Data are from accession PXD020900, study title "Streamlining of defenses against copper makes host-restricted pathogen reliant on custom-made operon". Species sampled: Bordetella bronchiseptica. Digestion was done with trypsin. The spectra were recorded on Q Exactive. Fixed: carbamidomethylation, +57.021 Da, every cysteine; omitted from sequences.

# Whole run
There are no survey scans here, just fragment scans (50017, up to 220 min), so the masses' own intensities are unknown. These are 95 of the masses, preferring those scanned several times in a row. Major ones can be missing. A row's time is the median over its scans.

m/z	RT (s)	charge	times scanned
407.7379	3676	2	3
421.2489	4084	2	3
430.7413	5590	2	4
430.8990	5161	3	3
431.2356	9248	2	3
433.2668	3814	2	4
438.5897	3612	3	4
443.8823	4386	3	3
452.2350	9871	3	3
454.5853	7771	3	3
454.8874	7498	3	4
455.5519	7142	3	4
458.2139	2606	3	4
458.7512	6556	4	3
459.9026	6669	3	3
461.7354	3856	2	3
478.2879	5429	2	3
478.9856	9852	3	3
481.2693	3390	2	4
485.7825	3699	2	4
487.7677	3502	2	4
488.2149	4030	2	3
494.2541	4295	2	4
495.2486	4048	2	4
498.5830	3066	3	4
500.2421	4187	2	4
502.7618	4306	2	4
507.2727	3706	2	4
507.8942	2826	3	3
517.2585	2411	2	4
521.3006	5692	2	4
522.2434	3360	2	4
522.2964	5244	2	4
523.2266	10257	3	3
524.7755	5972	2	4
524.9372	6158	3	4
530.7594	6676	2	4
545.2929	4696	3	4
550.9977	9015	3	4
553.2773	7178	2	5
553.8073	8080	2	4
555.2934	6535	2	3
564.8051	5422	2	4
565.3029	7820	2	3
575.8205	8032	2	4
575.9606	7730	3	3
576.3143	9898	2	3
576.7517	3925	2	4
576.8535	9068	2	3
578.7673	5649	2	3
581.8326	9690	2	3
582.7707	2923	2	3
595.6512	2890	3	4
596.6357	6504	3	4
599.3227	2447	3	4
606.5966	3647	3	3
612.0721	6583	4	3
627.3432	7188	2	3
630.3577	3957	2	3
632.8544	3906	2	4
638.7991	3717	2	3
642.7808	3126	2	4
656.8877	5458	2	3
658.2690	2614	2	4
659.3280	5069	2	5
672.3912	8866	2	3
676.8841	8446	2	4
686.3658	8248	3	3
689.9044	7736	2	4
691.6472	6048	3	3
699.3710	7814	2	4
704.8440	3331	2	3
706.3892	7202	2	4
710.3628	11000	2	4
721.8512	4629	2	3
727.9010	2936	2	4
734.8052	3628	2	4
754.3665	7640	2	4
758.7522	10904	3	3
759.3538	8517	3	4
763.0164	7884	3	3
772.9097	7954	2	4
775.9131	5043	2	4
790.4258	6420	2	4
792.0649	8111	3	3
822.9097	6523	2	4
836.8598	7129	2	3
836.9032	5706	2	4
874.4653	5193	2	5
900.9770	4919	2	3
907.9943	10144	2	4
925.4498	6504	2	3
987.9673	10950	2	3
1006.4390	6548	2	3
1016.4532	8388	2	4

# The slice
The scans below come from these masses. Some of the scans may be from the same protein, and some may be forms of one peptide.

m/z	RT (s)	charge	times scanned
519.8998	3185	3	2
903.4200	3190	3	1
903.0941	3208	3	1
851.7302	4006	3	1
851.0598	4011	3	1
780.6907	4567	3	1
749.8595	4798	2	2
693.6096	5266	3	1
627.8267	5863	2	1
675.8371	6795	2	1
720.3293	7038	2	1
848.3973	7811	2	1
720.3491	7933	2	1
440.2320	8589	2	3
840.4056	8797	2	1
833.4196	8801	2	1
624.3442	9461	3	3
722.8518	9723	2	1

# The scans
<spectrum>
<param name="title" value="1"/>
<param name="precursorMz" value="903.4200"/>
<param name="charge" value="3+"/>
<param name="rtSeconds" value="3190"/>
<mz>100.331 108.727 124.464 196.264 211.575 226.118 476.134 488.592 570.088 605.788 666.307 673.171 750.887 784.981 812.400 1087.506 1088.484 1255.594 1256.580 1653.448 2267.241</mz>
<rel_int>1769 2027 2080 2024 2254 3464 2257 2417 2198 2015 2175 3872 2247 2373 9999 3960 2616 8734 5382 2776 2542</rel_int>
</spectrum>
Plausible peptides:
  RAAEQQQPQDGAATPAPQTGGQEN(deam)KE (confidence 0.20)
  RAAEQQQPQ(deam)DGAATPAPQTGGQENKE (confidence 0.15)
  RAAEQQQPQDGAATPAPQ(deam)TGGQENKE (confidence 0.10)
  RAAEQQQPQDGAATPAPQTGGQ(deam)ENKE (confidence 0.10)
Identified fragments for the leading candidate: {"b7": 812.400, "y10": 1088.484, "y12": 1256.580}

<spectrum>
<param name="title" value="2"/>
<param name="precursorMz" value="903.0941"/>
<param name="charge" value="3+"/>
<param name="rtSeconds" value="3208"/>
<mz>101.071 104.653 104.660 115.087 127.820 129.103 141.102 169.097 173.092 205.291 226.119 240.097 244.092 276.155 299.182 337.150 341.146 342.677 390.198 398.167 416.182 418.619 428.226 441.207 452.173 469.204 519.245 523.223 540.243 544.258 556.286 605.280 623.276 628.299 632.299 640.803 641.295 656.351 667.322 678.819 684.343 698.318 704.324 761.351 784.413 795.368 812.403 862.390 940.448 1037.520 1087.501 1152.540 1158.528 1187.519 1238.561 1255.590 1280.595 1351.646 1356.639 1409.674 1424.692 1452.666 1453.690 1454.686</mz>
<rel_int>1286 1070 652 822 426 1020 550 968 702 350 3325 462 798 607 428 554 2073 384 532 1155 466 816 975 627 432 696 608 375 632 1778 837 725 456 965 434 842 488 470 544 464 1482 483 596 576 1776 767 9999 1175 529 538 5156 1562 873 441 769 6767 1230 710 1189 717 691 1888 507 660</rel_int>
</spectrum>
Plausible peptides:
  RAAEQQQPQDGAATPAPQTGGQENKE (confidence 0.99)
Identified fragments: {"imm(Q)": 101.071, "internal PA-CO": 141.102, "internal PA": 169.097, "internal AT": 173.092, "internal QP": 226.119, "internal QD": 244.092, "y2": 276.155, "b3": 299.182, "internal PQD": 341.146, "b6++": 342.677, "y3": 390.198, "internal PQDG": 398.167, "b4": 428.226, "internal PQTGG": 441.207, "internal QPQD": 469.204, "y4": 519.245, "internal PQDGAA": 540.243, "y10++": 544.258, "b5": 556.286, "b11++": 605.280, "y12++": 628.299, "b12-NH3++": 632.299, "b12++": 640.803, "a6": 656.351, "b6-NH3": 667.322, "y13++": 678.819, "b6": 684.343, "y6": 704.324, "y7": 761.351, "b7-NH3": 795.368, "b7": 812.403, "y8": 862.390, "b9": 1037.520, "y10": 1087.501, "b10": 1152.540, "y11": 1158.528, "y12-NH3": 1238.561, "y12": 1255.590, "b12": 1280.595, "b13": 1351.646, "y13": 1356.639, "y14-H2O": 1409.674, "a14": 1424.692, "b14": 1452.666}

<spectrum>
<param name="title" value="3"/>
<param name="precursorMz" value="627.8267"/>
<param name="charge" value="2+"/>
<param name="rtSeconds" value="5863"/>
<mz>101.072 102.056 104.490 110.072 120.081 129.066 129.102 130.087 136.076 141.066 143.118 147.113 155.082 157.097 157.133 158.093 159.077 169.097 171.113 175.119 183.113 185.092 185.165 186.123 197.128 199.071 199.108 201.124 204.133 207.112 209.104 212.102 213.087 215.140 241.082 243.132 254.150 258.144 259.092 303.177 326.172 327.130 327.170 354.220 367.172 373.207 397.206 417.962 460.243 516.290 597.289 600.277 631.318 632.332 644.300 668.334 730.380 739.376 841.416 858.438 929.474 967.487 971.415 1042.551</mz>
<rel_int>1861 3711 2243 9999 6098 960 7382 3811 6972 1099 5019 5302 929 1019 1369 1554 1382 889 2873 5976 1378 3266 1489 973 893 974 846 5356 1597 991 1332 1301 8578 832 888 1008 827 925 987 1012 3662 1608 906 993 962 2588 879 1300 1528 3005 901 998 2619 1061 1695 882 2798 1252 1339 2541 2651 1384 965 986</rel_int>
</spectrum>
Plausible peptides:
  PDLAQVDVQNR (confidence 0.99)
Identified fragments: {"imm(Q)": 101.072, "y1-NH3": 158.093, "y1": 175.119, "a2": 185.092, "b2": 213.087, "b3": 326.172, "b4": 397.206, "y4": 516.290, "y5": 631.318, "y6": 730.380, "b7": 739.376, "y7-NH3": 841.416, "y7": 858.438, "y8": 929.474, "y9": 1042.551}

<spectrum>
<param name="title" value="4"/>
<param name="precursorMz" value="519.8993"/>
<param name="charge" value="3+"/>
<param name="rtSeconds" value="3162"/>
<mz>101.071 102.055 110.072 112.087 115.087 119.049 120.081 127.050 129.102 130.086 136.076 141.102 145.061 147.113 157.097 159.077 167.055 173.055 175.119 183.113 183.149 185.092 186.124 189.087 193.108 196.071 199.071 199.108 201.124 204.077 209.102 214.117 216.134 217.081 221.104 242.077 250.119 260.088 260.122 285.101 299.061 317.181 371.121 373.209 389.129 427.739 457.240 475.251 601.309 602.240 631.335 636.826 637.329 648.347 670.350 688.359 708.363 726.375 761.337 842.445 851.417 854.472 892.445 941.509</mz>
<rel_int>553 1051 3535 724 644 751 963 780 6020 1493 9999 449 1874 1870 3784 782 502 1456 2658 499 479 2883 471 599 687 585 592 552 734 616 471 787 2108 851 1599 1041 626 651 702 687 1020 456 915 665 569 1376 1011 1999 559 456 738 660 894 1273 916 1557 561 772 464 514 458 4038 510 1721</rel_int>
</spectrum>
Plausible peptides: unidentified

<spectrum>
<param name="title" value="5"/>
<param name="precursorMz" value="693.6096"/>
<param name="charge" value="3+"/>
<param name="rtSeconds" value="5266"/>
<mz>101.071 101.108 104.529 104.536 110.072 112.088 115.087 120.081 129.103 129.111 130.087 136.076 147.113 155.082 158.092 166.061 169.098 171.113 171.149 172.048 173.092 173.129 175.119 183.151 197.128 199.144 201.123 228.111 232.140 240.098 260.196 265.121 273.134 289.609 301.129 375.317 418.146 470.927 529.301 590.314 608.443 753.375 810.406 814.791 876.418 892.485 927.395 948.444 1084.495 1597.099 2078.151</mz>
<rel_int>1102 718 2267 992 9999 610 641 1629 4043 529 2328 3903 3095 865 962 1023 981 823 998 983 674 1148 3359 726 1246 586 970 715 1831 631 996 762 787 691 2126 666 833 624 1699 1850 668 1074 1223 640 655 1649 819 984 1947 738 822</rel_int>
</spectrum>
Plausible peptides: unknown

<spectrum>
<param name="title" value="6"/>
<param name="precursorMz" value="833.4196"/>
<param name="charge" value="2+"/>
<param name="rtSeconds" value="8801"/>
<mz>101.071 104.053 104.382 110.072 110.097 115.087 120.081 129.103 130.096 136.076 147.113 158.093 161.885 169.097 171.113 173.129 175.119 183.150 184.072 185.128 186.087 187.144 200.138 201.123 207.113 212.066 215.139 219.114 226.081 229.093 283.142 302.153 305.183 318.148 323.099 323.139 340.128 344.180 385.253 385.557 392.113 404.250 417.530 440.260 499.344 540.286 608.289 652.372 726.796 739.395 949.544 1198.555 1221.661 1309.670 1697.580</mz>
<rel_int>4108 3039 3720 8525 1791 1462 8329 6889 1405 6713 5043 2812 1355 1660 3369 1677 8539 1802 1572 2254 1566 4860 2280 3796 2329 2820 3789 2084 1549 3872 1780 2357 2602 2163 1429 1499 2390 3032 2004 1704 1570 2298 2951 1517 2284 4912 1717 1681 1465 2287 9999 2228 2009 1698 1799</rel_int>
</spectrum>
Plausible peptides:
  NNQGGM(ox)VPLSTFVSAK (confidence 0.99)
Identified fragments: {"imm(Q)": 101.071, "imm(M)": 104.053, "imm(F)": 120.081, "y1-H2O": 129.103, "y1": 147.113, "y2-H2O": 200.138, "y2-NH3": 201.123, "b2-NH3": 212.066, "b2": 229.093, "y3": 305.183, "b3-NH3": 340.128, "y4": 404.250, "y6": 652.372, "y7": 739.395, "y9": 949.544, "y13": 1309.670}

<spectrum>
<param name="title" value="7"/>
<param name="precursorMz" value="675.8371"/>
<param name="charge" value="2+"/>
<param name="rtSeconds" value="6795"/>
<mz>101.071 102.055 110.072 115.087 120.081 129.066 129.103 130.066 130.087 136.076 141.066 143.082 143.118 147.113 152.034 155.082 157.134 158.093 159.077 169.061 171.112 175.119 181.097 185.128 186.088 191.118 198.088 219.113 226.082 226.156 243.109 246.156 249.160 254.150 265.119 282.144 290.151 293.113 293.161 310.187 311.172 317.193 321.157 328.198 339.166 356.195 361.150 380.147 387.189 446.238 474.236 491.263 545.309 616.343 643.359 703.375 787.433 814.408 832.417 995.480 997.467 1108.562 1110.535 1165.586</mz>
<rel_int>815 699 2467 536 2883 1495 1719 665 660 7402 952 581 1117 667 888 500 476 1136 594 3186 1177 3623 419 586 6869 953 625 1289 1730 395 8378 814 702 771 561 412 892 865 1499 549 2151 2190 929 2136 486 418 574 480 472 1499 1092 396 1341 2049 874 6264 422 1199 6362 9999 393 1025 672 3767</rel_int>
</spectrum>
Plausible peptides:
  GQGLYESAVEAAR (confidence 0.99)
Identified fragments: {"imm(Q)": 101.071, "imm(E)": 102.055, "internal AA-CO": 115.087, "imm(Y)": 136.076, "internal SA-H2O": 141.066, "internal AA": 143.082, "internal GL-CO": 143.118, "a2": 158.093, "internal SA": 159.077, "b2-NH3": 169.061, "internal GL": 171.112, "y1": 175.119, "b2": 186.088, "b3-NH3": 226.082, "b3": 243.109, "y2": 246.156, "internal YE-CO": 265.119, "internal YE": 293.113, "y3": 317.193, "a4": 328.198, "b4-NH3": 339.166, "b4": 356.195, "internal YES": 380.147, "internal ESAV": 387.189, "y4": 446.238, "y5": 545.309, "y6": 616.343, "y7": 703.375, "y8-H2O": 814.408, "y8": 832.417, "y9": 995.480, "y10": 1108.562, "y11": 1165.586}

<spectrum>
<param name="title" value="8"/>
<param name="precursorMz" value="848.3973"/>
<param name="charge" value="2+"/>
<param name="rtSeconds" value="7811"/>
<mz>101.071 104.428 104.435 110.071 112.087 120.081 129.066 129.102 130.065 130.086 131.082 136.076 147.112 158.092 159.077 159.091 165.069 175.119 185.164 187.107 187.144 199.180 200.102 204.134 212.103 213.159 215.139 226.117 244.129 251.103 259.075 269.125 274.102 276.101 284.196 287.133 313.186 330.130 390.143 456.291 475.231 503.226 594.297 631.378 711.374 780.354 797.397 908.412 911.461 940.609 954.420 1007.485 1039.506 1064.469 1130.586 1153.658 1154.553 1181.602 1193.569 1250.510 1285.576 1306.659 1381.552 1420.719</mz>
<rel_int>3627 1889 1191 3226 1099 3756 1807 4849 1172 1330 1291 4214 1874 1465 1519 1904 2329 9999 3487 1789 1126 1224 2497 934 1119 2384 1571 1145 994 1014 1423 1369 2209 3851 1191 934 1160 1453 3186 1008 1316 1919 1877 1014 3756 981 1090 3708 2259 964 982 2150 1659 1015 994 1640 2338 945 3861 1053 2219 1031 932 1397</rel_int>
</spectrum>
Plausible peptides:
  M(ox)QNIWVQADQQYR (confidence 0.99)
Identified fragments: {"imm(Q)": 101.071, "imm(R-NH3)": 112.087, "imm(Y)": 136.076, "y1-NH3": 158.092, "imm(W)": 159.091, "y1": 175.119, "b2-CH4SO": 212.103, "b2-NH3": 259.075, "b2": 276.101, "b3": 390.143, "a4": 475.231, "b4": 503.226, "y4": 594.297, "y6": 780.354, "y7": 908.412, "y8": 1007.485, "y9": 1193.569, "y10": 1306.659}

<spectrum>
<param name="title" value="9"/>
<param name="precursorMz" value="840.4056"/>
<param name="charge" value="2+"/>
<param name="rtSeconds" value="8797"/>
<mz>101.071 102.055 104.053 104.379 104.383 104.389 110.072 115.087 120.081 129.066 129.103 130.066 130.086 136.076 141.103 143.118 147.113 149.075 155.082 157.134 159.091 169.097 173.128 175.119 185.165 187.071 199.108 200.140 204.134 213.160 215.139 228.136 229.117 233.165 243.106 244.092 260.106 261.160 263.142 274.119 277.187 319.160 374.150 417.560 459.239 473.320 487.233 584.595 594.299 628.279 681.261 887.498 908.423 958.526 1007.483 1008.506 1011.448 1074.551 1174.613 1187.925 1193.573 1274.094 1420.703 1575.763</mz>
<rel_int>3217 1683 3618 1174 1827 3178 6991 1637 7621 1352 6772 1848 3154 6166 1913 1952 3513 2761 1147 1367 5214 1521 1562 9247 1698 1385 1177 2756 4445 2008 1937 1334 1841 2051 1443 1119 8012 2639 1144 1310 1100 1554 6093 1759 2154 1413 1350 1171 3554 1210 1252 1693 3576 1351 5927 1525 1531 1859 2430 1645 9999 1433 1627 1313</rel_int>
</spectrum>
Compared with scan 8, the neutral mass is about 15.98 Da lighter. Recurring here: scan 8's y1, y4, y7, y8 and y9. Shifted by that mass: scan 8's b3 to 374.150, b4 to 487.233.
Plausible peptides:
  MQNIWVQADQQYR (confidence 0.99)
Identified fragments: {"imm(Q)": 101.071, "imm(M)": 104.053, "imm(Y)": 136.076, "imm(W)": 159.091, "y1": 175.119, "b2": 260.106, "b3": 374.150, "a4": 459.239, "b4": 487.233, "y4": 594.299, "y7": 908.423, "y8": 1007.483, "y9": 1193.573, "y11": 1420.703}

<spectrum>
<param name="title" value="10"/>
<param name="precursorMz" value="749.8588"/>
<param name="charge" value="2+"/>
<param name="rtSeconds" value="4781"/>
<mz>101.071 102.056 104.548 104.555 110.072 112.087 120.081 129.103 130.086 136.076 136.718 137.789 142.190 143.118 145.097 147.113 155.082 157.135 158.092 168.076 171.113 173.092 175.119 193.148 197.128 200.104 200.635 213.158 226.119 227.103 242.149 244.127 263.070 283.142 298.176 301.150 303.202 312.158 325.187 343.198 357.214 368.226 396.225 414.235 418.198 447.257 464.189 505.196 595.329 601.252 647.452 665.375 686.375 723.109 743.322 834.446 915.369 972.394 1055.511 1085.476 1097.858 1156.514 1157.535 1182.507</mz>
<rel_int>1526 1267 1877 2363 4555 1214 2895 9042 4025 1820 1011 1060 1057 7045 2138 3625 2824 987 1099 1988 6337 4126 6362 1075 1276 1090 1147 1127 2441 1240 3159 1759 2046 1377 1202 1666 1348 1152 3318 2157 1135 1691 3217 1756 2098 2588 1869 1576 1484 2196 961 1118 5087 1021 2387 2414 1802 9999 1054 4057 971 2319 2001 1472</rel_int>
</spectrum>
Plausible peptides: no peptide assigned

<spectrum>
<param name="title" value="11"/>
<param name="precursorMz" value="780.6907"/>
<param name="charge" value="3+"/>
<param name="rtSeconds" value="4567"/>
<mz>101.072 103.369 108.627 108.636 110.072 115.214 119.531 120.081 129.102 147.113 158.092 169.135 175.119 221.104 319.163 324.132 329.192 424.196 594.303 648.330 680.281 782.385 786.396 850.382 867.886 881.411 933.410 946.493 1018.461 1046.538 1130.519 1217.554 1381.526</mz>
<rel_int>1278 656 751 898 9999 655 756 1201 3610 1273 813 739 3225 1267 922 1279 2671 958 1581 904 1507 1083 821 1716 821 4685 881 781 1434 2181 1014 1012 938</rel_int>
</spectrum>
Plausible peptides: none found

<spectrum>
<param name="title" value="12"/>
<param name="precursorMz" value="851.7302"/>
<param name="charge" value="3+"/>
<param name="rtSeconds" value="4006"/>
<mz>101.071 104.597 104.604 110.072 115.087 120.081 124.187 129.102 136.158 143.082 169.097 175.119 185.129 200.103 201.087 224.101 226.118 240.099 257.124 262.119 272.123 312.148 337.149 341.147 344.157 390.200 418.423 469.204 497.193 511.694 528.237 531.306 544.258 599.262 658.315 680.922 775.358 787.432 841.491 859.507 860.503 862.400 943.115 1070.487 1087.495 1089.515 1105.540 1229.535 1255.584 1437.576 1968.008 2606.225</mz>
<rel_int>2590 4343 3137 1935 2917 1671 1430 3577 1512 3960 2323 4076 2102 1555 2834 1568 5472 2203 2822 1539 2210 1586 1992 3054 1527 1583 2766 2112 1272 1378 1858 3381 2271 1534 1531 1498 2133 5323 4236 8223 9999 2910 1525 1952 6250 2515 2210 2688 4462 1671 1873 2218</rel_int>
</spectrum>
Plausible peptides:
  AAEQQQPQDGAATPAPQTGGQENKE via the M+2 peak (confidence 0.90)
Identified fragments: {"imm(Q)": 101.071, "a2": 115.087, "b2": 143.082, "internal GAA": 200.103, "b3": 272.123, "internal PQD": 341.147, "y6-NH3++": 344.157, "y3": 390.200, "internal QPQD": 469.204, "b5": 528.237, "y10++": 544.258, "y8": 862.400, "y10-NH3": 1070.487, "y10": 1087.495, "y12": 1255.584}

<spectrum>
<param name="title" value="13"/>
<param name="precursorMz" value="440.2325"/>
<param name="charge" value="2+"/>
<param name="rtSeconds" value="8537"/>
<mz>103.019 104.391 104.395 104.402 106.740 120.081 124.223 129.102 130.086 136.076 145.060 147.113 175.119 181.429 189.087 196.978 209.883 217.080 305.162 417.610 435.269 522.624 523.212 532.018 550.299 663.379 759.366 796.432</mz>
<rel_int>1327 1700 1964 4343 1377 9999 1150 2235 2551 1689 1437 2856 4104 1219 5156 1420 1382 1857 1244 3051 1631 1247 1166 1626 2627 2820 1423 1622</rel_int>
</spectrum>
Plausible peptides:
  SELDLFR (confidence 0.99)
Identified fragments: {"imm(F)": 120.081, "y1": 175.119, "a2": 189.087, "b2": 217.080, "y2-NH3": 305.162, "y3": 435.269, "y4": 550.299, "y5": 663.379}

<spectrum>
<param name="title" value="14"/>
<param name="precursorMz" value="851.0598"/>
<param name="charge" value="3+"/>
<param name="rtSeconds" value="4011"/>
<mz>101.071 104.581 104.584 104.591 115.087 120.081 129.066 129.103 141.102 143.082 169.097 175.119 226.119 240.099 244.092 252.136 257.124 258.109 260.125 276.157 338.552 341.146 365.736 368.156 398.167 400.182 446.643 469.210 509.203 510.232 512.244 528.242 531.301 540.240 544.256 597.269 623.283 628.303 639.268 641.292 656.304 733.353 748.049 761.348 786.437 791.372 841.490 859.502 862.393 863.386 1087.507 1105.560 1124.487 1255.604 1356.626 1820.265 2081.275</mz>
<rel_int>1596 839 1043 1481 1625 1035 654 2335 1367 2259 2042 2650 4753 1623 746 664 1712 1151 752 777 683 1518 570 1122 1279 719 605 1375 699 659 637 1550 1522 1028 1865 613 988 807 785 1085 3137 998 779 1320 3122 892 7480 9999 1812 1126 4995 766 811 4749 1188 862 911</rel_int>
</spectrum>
Relative to scan 2, this peptide measures about 156.10 Da lighter. Shared peaks include that scan's y2, y7, y8, y10, y10++, y12, y12++ and y13. Shifted by that mass: scan 2's b3 to 143.082 (b2 here), b5 to 400.182 (b4 here), b6 to 528.242 (b5 here), b7 to 656.304 (b6 here), b12 to 1124.487 (b11 here).
Plausible peptides:
  AAEQQQPQDGAATPAPQTGGQENKE (confidence 0.99)
Identified fragments: {"imm(Q)": 101.071, "a2": 115.087, "b2": 143.082, "internal DGA": 244.092, "y4++": 260.125, "y2": 276.157, "internal PQD": 341.146, "internal PQDG": 398.167, "b4": 400.182, "internal QPQD": 469.210, "b5-H2O": 510.232, "b5": 528.242, "internal PQDGAA": 540.240, "y10++": 544.256, "y12++": 628.303, "b6-NH3": 639.268, "b6": 656.304, "y7": 761.348, "y8": 862.393, "y10": 1087.507, "b11": 1124.487, "y12": 1255.604, "y13": 1356.626}

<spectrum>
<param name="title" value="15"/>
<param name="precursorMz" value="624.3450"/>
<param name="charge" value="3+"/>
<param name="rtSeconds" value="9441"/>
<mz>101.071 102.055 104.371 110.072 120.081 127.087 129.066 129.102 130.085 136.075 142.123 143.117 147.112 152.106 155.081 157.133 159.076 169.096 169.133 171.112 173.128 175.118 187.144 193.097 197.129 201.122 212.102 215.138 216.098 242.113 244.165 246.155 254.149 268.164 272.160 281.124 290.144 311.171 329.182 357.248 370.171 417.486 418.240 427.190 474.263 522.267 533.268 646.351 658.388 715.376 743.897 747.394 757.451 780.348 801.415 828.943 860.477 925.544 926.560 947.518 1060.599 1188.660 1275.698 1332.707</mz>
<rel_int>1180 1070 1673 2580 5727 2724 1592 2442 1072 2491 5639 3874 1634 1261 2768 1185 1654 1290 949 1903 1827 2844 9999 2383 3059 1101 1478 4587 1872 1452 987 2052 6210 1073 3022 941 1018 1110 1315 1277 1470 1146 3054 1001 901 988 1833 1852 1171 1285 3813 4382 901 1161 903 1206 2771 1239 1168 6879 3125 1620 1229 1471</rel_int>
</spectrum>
Plausible peptides:
  ITGLGPGSQLSLTIDRDK (confidence 0.99)
Identified fragments: {"imm(Q)": 101.071, "internal GP-CO": 127.087, "y1-H2O": 129.102, "y1-NH3": 130.085, "internal GL-CO": 143.117, "y1": 147.112, "internal GP": 155.081, "internal TG": 159.076, "internal GL": 171.112, "internal LS-CO": 173.128, "a2": 187.144, "b2-H2O": 197.129, "internal LS": 201.122, "internal GPG": 212.102, "b2": 215.138, "internal SQ": 216.098, "internal PGS": 242.113, "a3": 244.165, "b3-H2O": 254.149, "internal LGP": 268.164, "b3": 272.160, "internal SQL-H2O": 311.171, "internal SQL": 329.182, "internal PGSQ": 370.171, "y3": 418.240, "y8++": 474.263, "y4": 533.268, "y5": 646.351, "y13++": 715.376, "y14++": 743.897, "y6": 747.394, "y16++": 828.943, "y7": 860.477, "y8": 947.518, "y9": 1060.599, "y10": 1188.660, "y11": 1275.698, "y12": 1332.707}

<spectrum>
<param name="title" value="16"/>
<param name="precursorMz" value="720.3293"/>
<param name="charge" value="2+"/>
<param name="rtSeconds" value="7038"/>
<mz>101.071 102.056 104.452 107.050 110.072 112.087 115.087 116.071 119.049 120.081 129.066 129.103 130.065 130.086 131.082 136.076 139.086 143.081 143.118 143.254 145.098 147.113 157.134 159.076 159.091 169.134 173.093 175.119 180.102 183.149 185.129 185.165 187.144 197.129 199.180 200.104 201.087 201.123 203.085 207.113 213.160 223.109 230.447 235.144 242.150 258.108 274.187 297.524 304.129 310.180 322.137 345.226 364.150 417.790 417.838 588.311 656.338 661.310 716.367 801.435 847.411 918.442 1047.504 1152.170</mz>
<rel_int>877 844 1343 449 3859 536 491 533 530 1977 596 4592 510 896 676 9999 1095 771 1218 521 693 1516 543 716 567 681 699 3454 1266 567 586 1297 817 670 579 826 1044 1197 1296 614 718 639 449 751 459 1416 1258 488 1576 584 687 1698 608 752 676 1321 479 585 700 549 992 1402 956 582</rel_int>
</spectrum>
Plausible peptides:
  ASYAEAMQGADGLR (confidence 0.99)
Identified fragments: {"imm(Q)": 101.071, "imm(E)": 102.056, "imm(R-NH3)": 112.087, "a2": 131.082, "imm(Y)": 136.076, "b2": 159.076, "y1": 175.119, "b3-H2O": 304.129, "b3": 322.137, "y3": 345.226, "internal YAE": 364.150, "y6": 588.311, "y7": 716.367, "y8": 847.411, "y9": 918.442, "y10": 1047.504}

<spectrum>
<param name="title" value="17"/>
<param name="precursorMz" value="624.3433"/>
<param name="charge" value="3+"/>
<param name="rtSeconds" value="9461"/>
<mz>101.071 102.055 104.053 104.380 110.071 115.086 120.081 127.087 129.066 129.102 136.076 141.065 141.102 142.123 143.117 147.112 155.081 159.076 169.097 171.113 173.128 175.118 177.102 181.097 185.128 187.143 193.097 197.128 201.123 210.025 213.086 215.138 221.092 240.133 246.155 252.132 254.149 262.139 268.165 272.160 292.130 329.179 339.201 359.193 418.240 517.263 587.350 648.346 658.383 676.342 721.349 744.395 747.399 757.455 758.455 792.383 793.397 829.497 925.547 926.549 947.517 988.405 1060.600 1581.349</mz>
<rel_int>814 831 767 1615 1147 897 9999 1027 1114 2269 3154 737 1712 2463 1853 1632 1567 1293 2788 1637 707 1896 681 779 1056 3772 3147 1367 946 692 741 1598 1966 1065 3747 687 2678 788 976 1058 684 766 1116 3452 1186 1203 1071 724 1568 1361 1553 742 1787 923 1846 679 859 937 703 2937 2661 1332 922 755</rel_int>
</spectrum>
Same precursor as scan 15 and at about the same time. Shared peaks include scan 15's b2, b3, y1, y3, y6, y8 and y9.
Plausible peptides:
  ITGLGPGSQLSLTIDRDK (confidence 0.90)
Identified fragments: {"imm(Q)": 101.071, "y1-H2O": 129.102, "y1": 147.112, "a2": 187.143, "b2-H2O": 197.128, "b2": 215.138, "b3-H2O": 254.149, "y2": 262.139, "b3": 272.160, "y3": 418.240, "y6": 747.399, "y8": 947.517, "y9": 1060.600}

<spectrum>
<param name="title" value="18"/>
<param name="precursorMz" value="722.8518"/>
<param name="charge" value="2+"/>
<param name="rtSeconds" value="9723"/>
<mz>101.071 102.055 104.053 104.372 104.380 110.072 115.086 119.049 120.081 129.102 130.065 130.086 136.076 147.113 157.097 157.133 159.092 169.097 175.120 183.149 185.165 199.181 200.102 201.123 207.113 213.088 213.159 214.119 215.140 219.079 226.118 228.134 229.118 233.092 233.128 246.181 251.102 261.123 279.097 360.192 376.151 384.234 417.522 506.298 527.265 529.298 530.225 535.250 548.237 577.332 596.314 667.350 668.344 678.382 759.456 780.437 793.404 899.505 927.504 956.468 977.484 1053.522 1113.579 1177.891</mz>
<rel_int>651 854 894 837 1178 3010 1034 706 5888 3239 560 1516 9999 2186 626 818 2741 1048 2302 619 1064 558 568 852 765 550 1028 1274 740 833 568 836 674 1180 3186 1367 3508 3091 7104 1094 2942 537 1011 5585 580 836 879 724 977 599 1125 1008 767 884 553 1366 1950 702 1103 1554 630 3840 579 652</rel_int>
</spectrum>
Plausible peptides:
  YDIPYDTAPYVK (confidence 0.99)
Identified fragments: {"y1-H2O": 129.102, "y1-NH3": 130.086, "imm(Y)": 136.076, "y1": 147.113, "y2": 246.181, "a2": 251.102, "b2": 279.097, "internal PYV": 360.192, "internal PYD": 376.151, "y4": 506.298, "y9++": 527.265, "internal PYDTA": 548.237, "y5": 577.332, "y6": 678.382, "y7": 793.404, "y8": 956.468, "y9": 1053.522}

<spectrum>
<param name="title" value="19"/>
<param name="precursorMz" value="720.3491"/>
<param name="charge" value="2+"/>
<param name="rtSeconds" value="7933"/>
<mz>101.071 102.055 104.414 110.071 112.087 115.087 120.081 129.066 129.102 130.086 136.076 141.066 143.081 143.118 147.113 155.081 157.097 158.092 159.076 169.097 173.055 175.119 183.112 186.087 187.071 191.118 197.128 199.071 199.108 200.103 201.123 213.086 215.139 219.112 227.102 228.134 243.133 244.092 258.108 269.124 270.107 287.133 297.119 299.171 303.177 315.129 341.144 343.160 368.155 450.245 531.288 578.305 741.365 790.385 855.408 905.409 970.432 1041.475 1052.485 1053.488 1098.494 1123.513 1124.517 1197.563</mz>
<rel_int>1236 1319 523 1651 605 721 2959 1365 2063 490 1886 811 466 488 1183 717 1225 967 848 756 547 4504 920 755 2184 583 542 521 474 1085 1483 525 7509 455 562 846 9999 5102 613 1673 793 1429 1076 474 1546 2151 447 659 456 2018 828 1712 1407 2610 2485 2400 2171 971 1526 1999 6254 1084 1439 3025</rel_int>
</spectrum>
Plausible peptides:
  IEVGADNYQFGAR (confidence 0.99)
Identified fragments: {"imm(Q)": 101.071, "imm(E)": 102.055, "imm(R-NH3)": 112.087, "imm(F)": 120.081, "internal GA": 129.066, "internal VG-CO": 129.102, "imm(Y)": 136.076, "internal VG": 157.097, "y1-NH3": 158.092, "y1": 175.119, "a2": 215.139, "internal VGA": 228.134, "b2": 243.133, "y3": 303.177, "internal VGAD": 343.160, "y4": 450.245, "y5": 578.305, "y6": 741.365, "y7": 855.408, "y8": 970.432, "y9": 1041.475, "y10": 1098.494, "y11": 1197.563}
Apparently also in the isolation window: ADGAAFDAGMGGIER/2 at m/z 719.32, with b2 187.071, b3 244.092, b4 315.129, y5 531.288, y8 790.385, y9 905.409, y10 1052.485, y11 1123.513

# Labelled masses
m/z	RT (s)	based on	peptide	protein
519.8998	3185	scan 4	no label	-
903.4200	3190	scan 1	RAAEQQQPQDGAATPAPQTGGQEN(deam)KE (only a guess)	Efflux pump membrane transporter (A0ABR4R9F6), if the peptide is right
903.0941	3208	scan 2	RAAEQQQPQDGAATPAPQTGGQENKE	Efflux pump membrane transporter (A0ABR4R9F6)
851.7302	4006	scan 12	AAEQQQPQDGAATPAPQTGGQENKE via the M+2 peak	Efflux pump membrane transporter (A0ABR4R9F6)
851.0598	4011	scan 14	AAEQQQPQDGAATPAPQTGGQENKE	Efflux pump membrane transporter (A0ABR4R9F6)
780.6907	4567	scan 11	no label	-
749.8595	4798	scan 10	no label	-
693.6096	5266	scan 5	no label	-
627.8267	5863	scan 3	PDLAQVDVQNR	Efflux pump membrane transporter (A0ABR4R9F6)
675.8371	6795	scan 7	GQGLYESAVEAAR	Efflux pump membrane transporter (A0ABR4R9F6)
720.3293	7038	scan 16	ASYAEAMQGADGLR	Transcriptional regulator, PadR domain protein (A0ABR4RKQ7)
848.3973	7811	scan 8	M(ox)QNIWVQADQQYR	Efflux pump membrane transporter (A0ABR4R9F6)
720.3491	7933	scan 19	IEVGADNYQFGAR	Efflux pump membrane transporter (A0ABR4R9F6)
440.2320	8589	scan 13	SELDLFR	Transcriptional regulator, PadR domain protein (A0ABR4RKQ7)
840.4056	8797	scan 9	MQNIWVQADQQYR	Efflux pump membrane transporter (A0ABR4R9F6)
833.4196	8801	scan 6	NNQGGM(ox)VPLSTFVSAK	Efflux pump membrane transporter (A0ABR4R9F6)
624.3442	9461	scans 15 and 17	ITGLGPGSQLSLTIDRDK	Efflux pump membrane transporter (A0ABR4R9F6)
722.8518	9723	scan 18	YDIPYDTAPYVK	Efflux pump membrane transporter (A0ABR4R9F6)

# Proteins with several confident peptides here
- Scans 2, 3, 6, 7, 8, 9, 12, 14, 15, 17, 18 and 19: 9 peptides of Efflux pump membrane transporter (L490_3194, A0ABR4R9F6). These scans cover residues 100-110, 268-280, 323-334, 715-732, 765-777, 790-805, 953-965 and 1051-1076 of its 1076 residues. Scan 1 may belong here too.
- Scans 13 and 16: 2 peptides of Transcriptional regulator, PadR domain protein (L490_3636, A0ABR4RKQ7). These scans cover residues 101-114 and 162-168 of its 201 residues.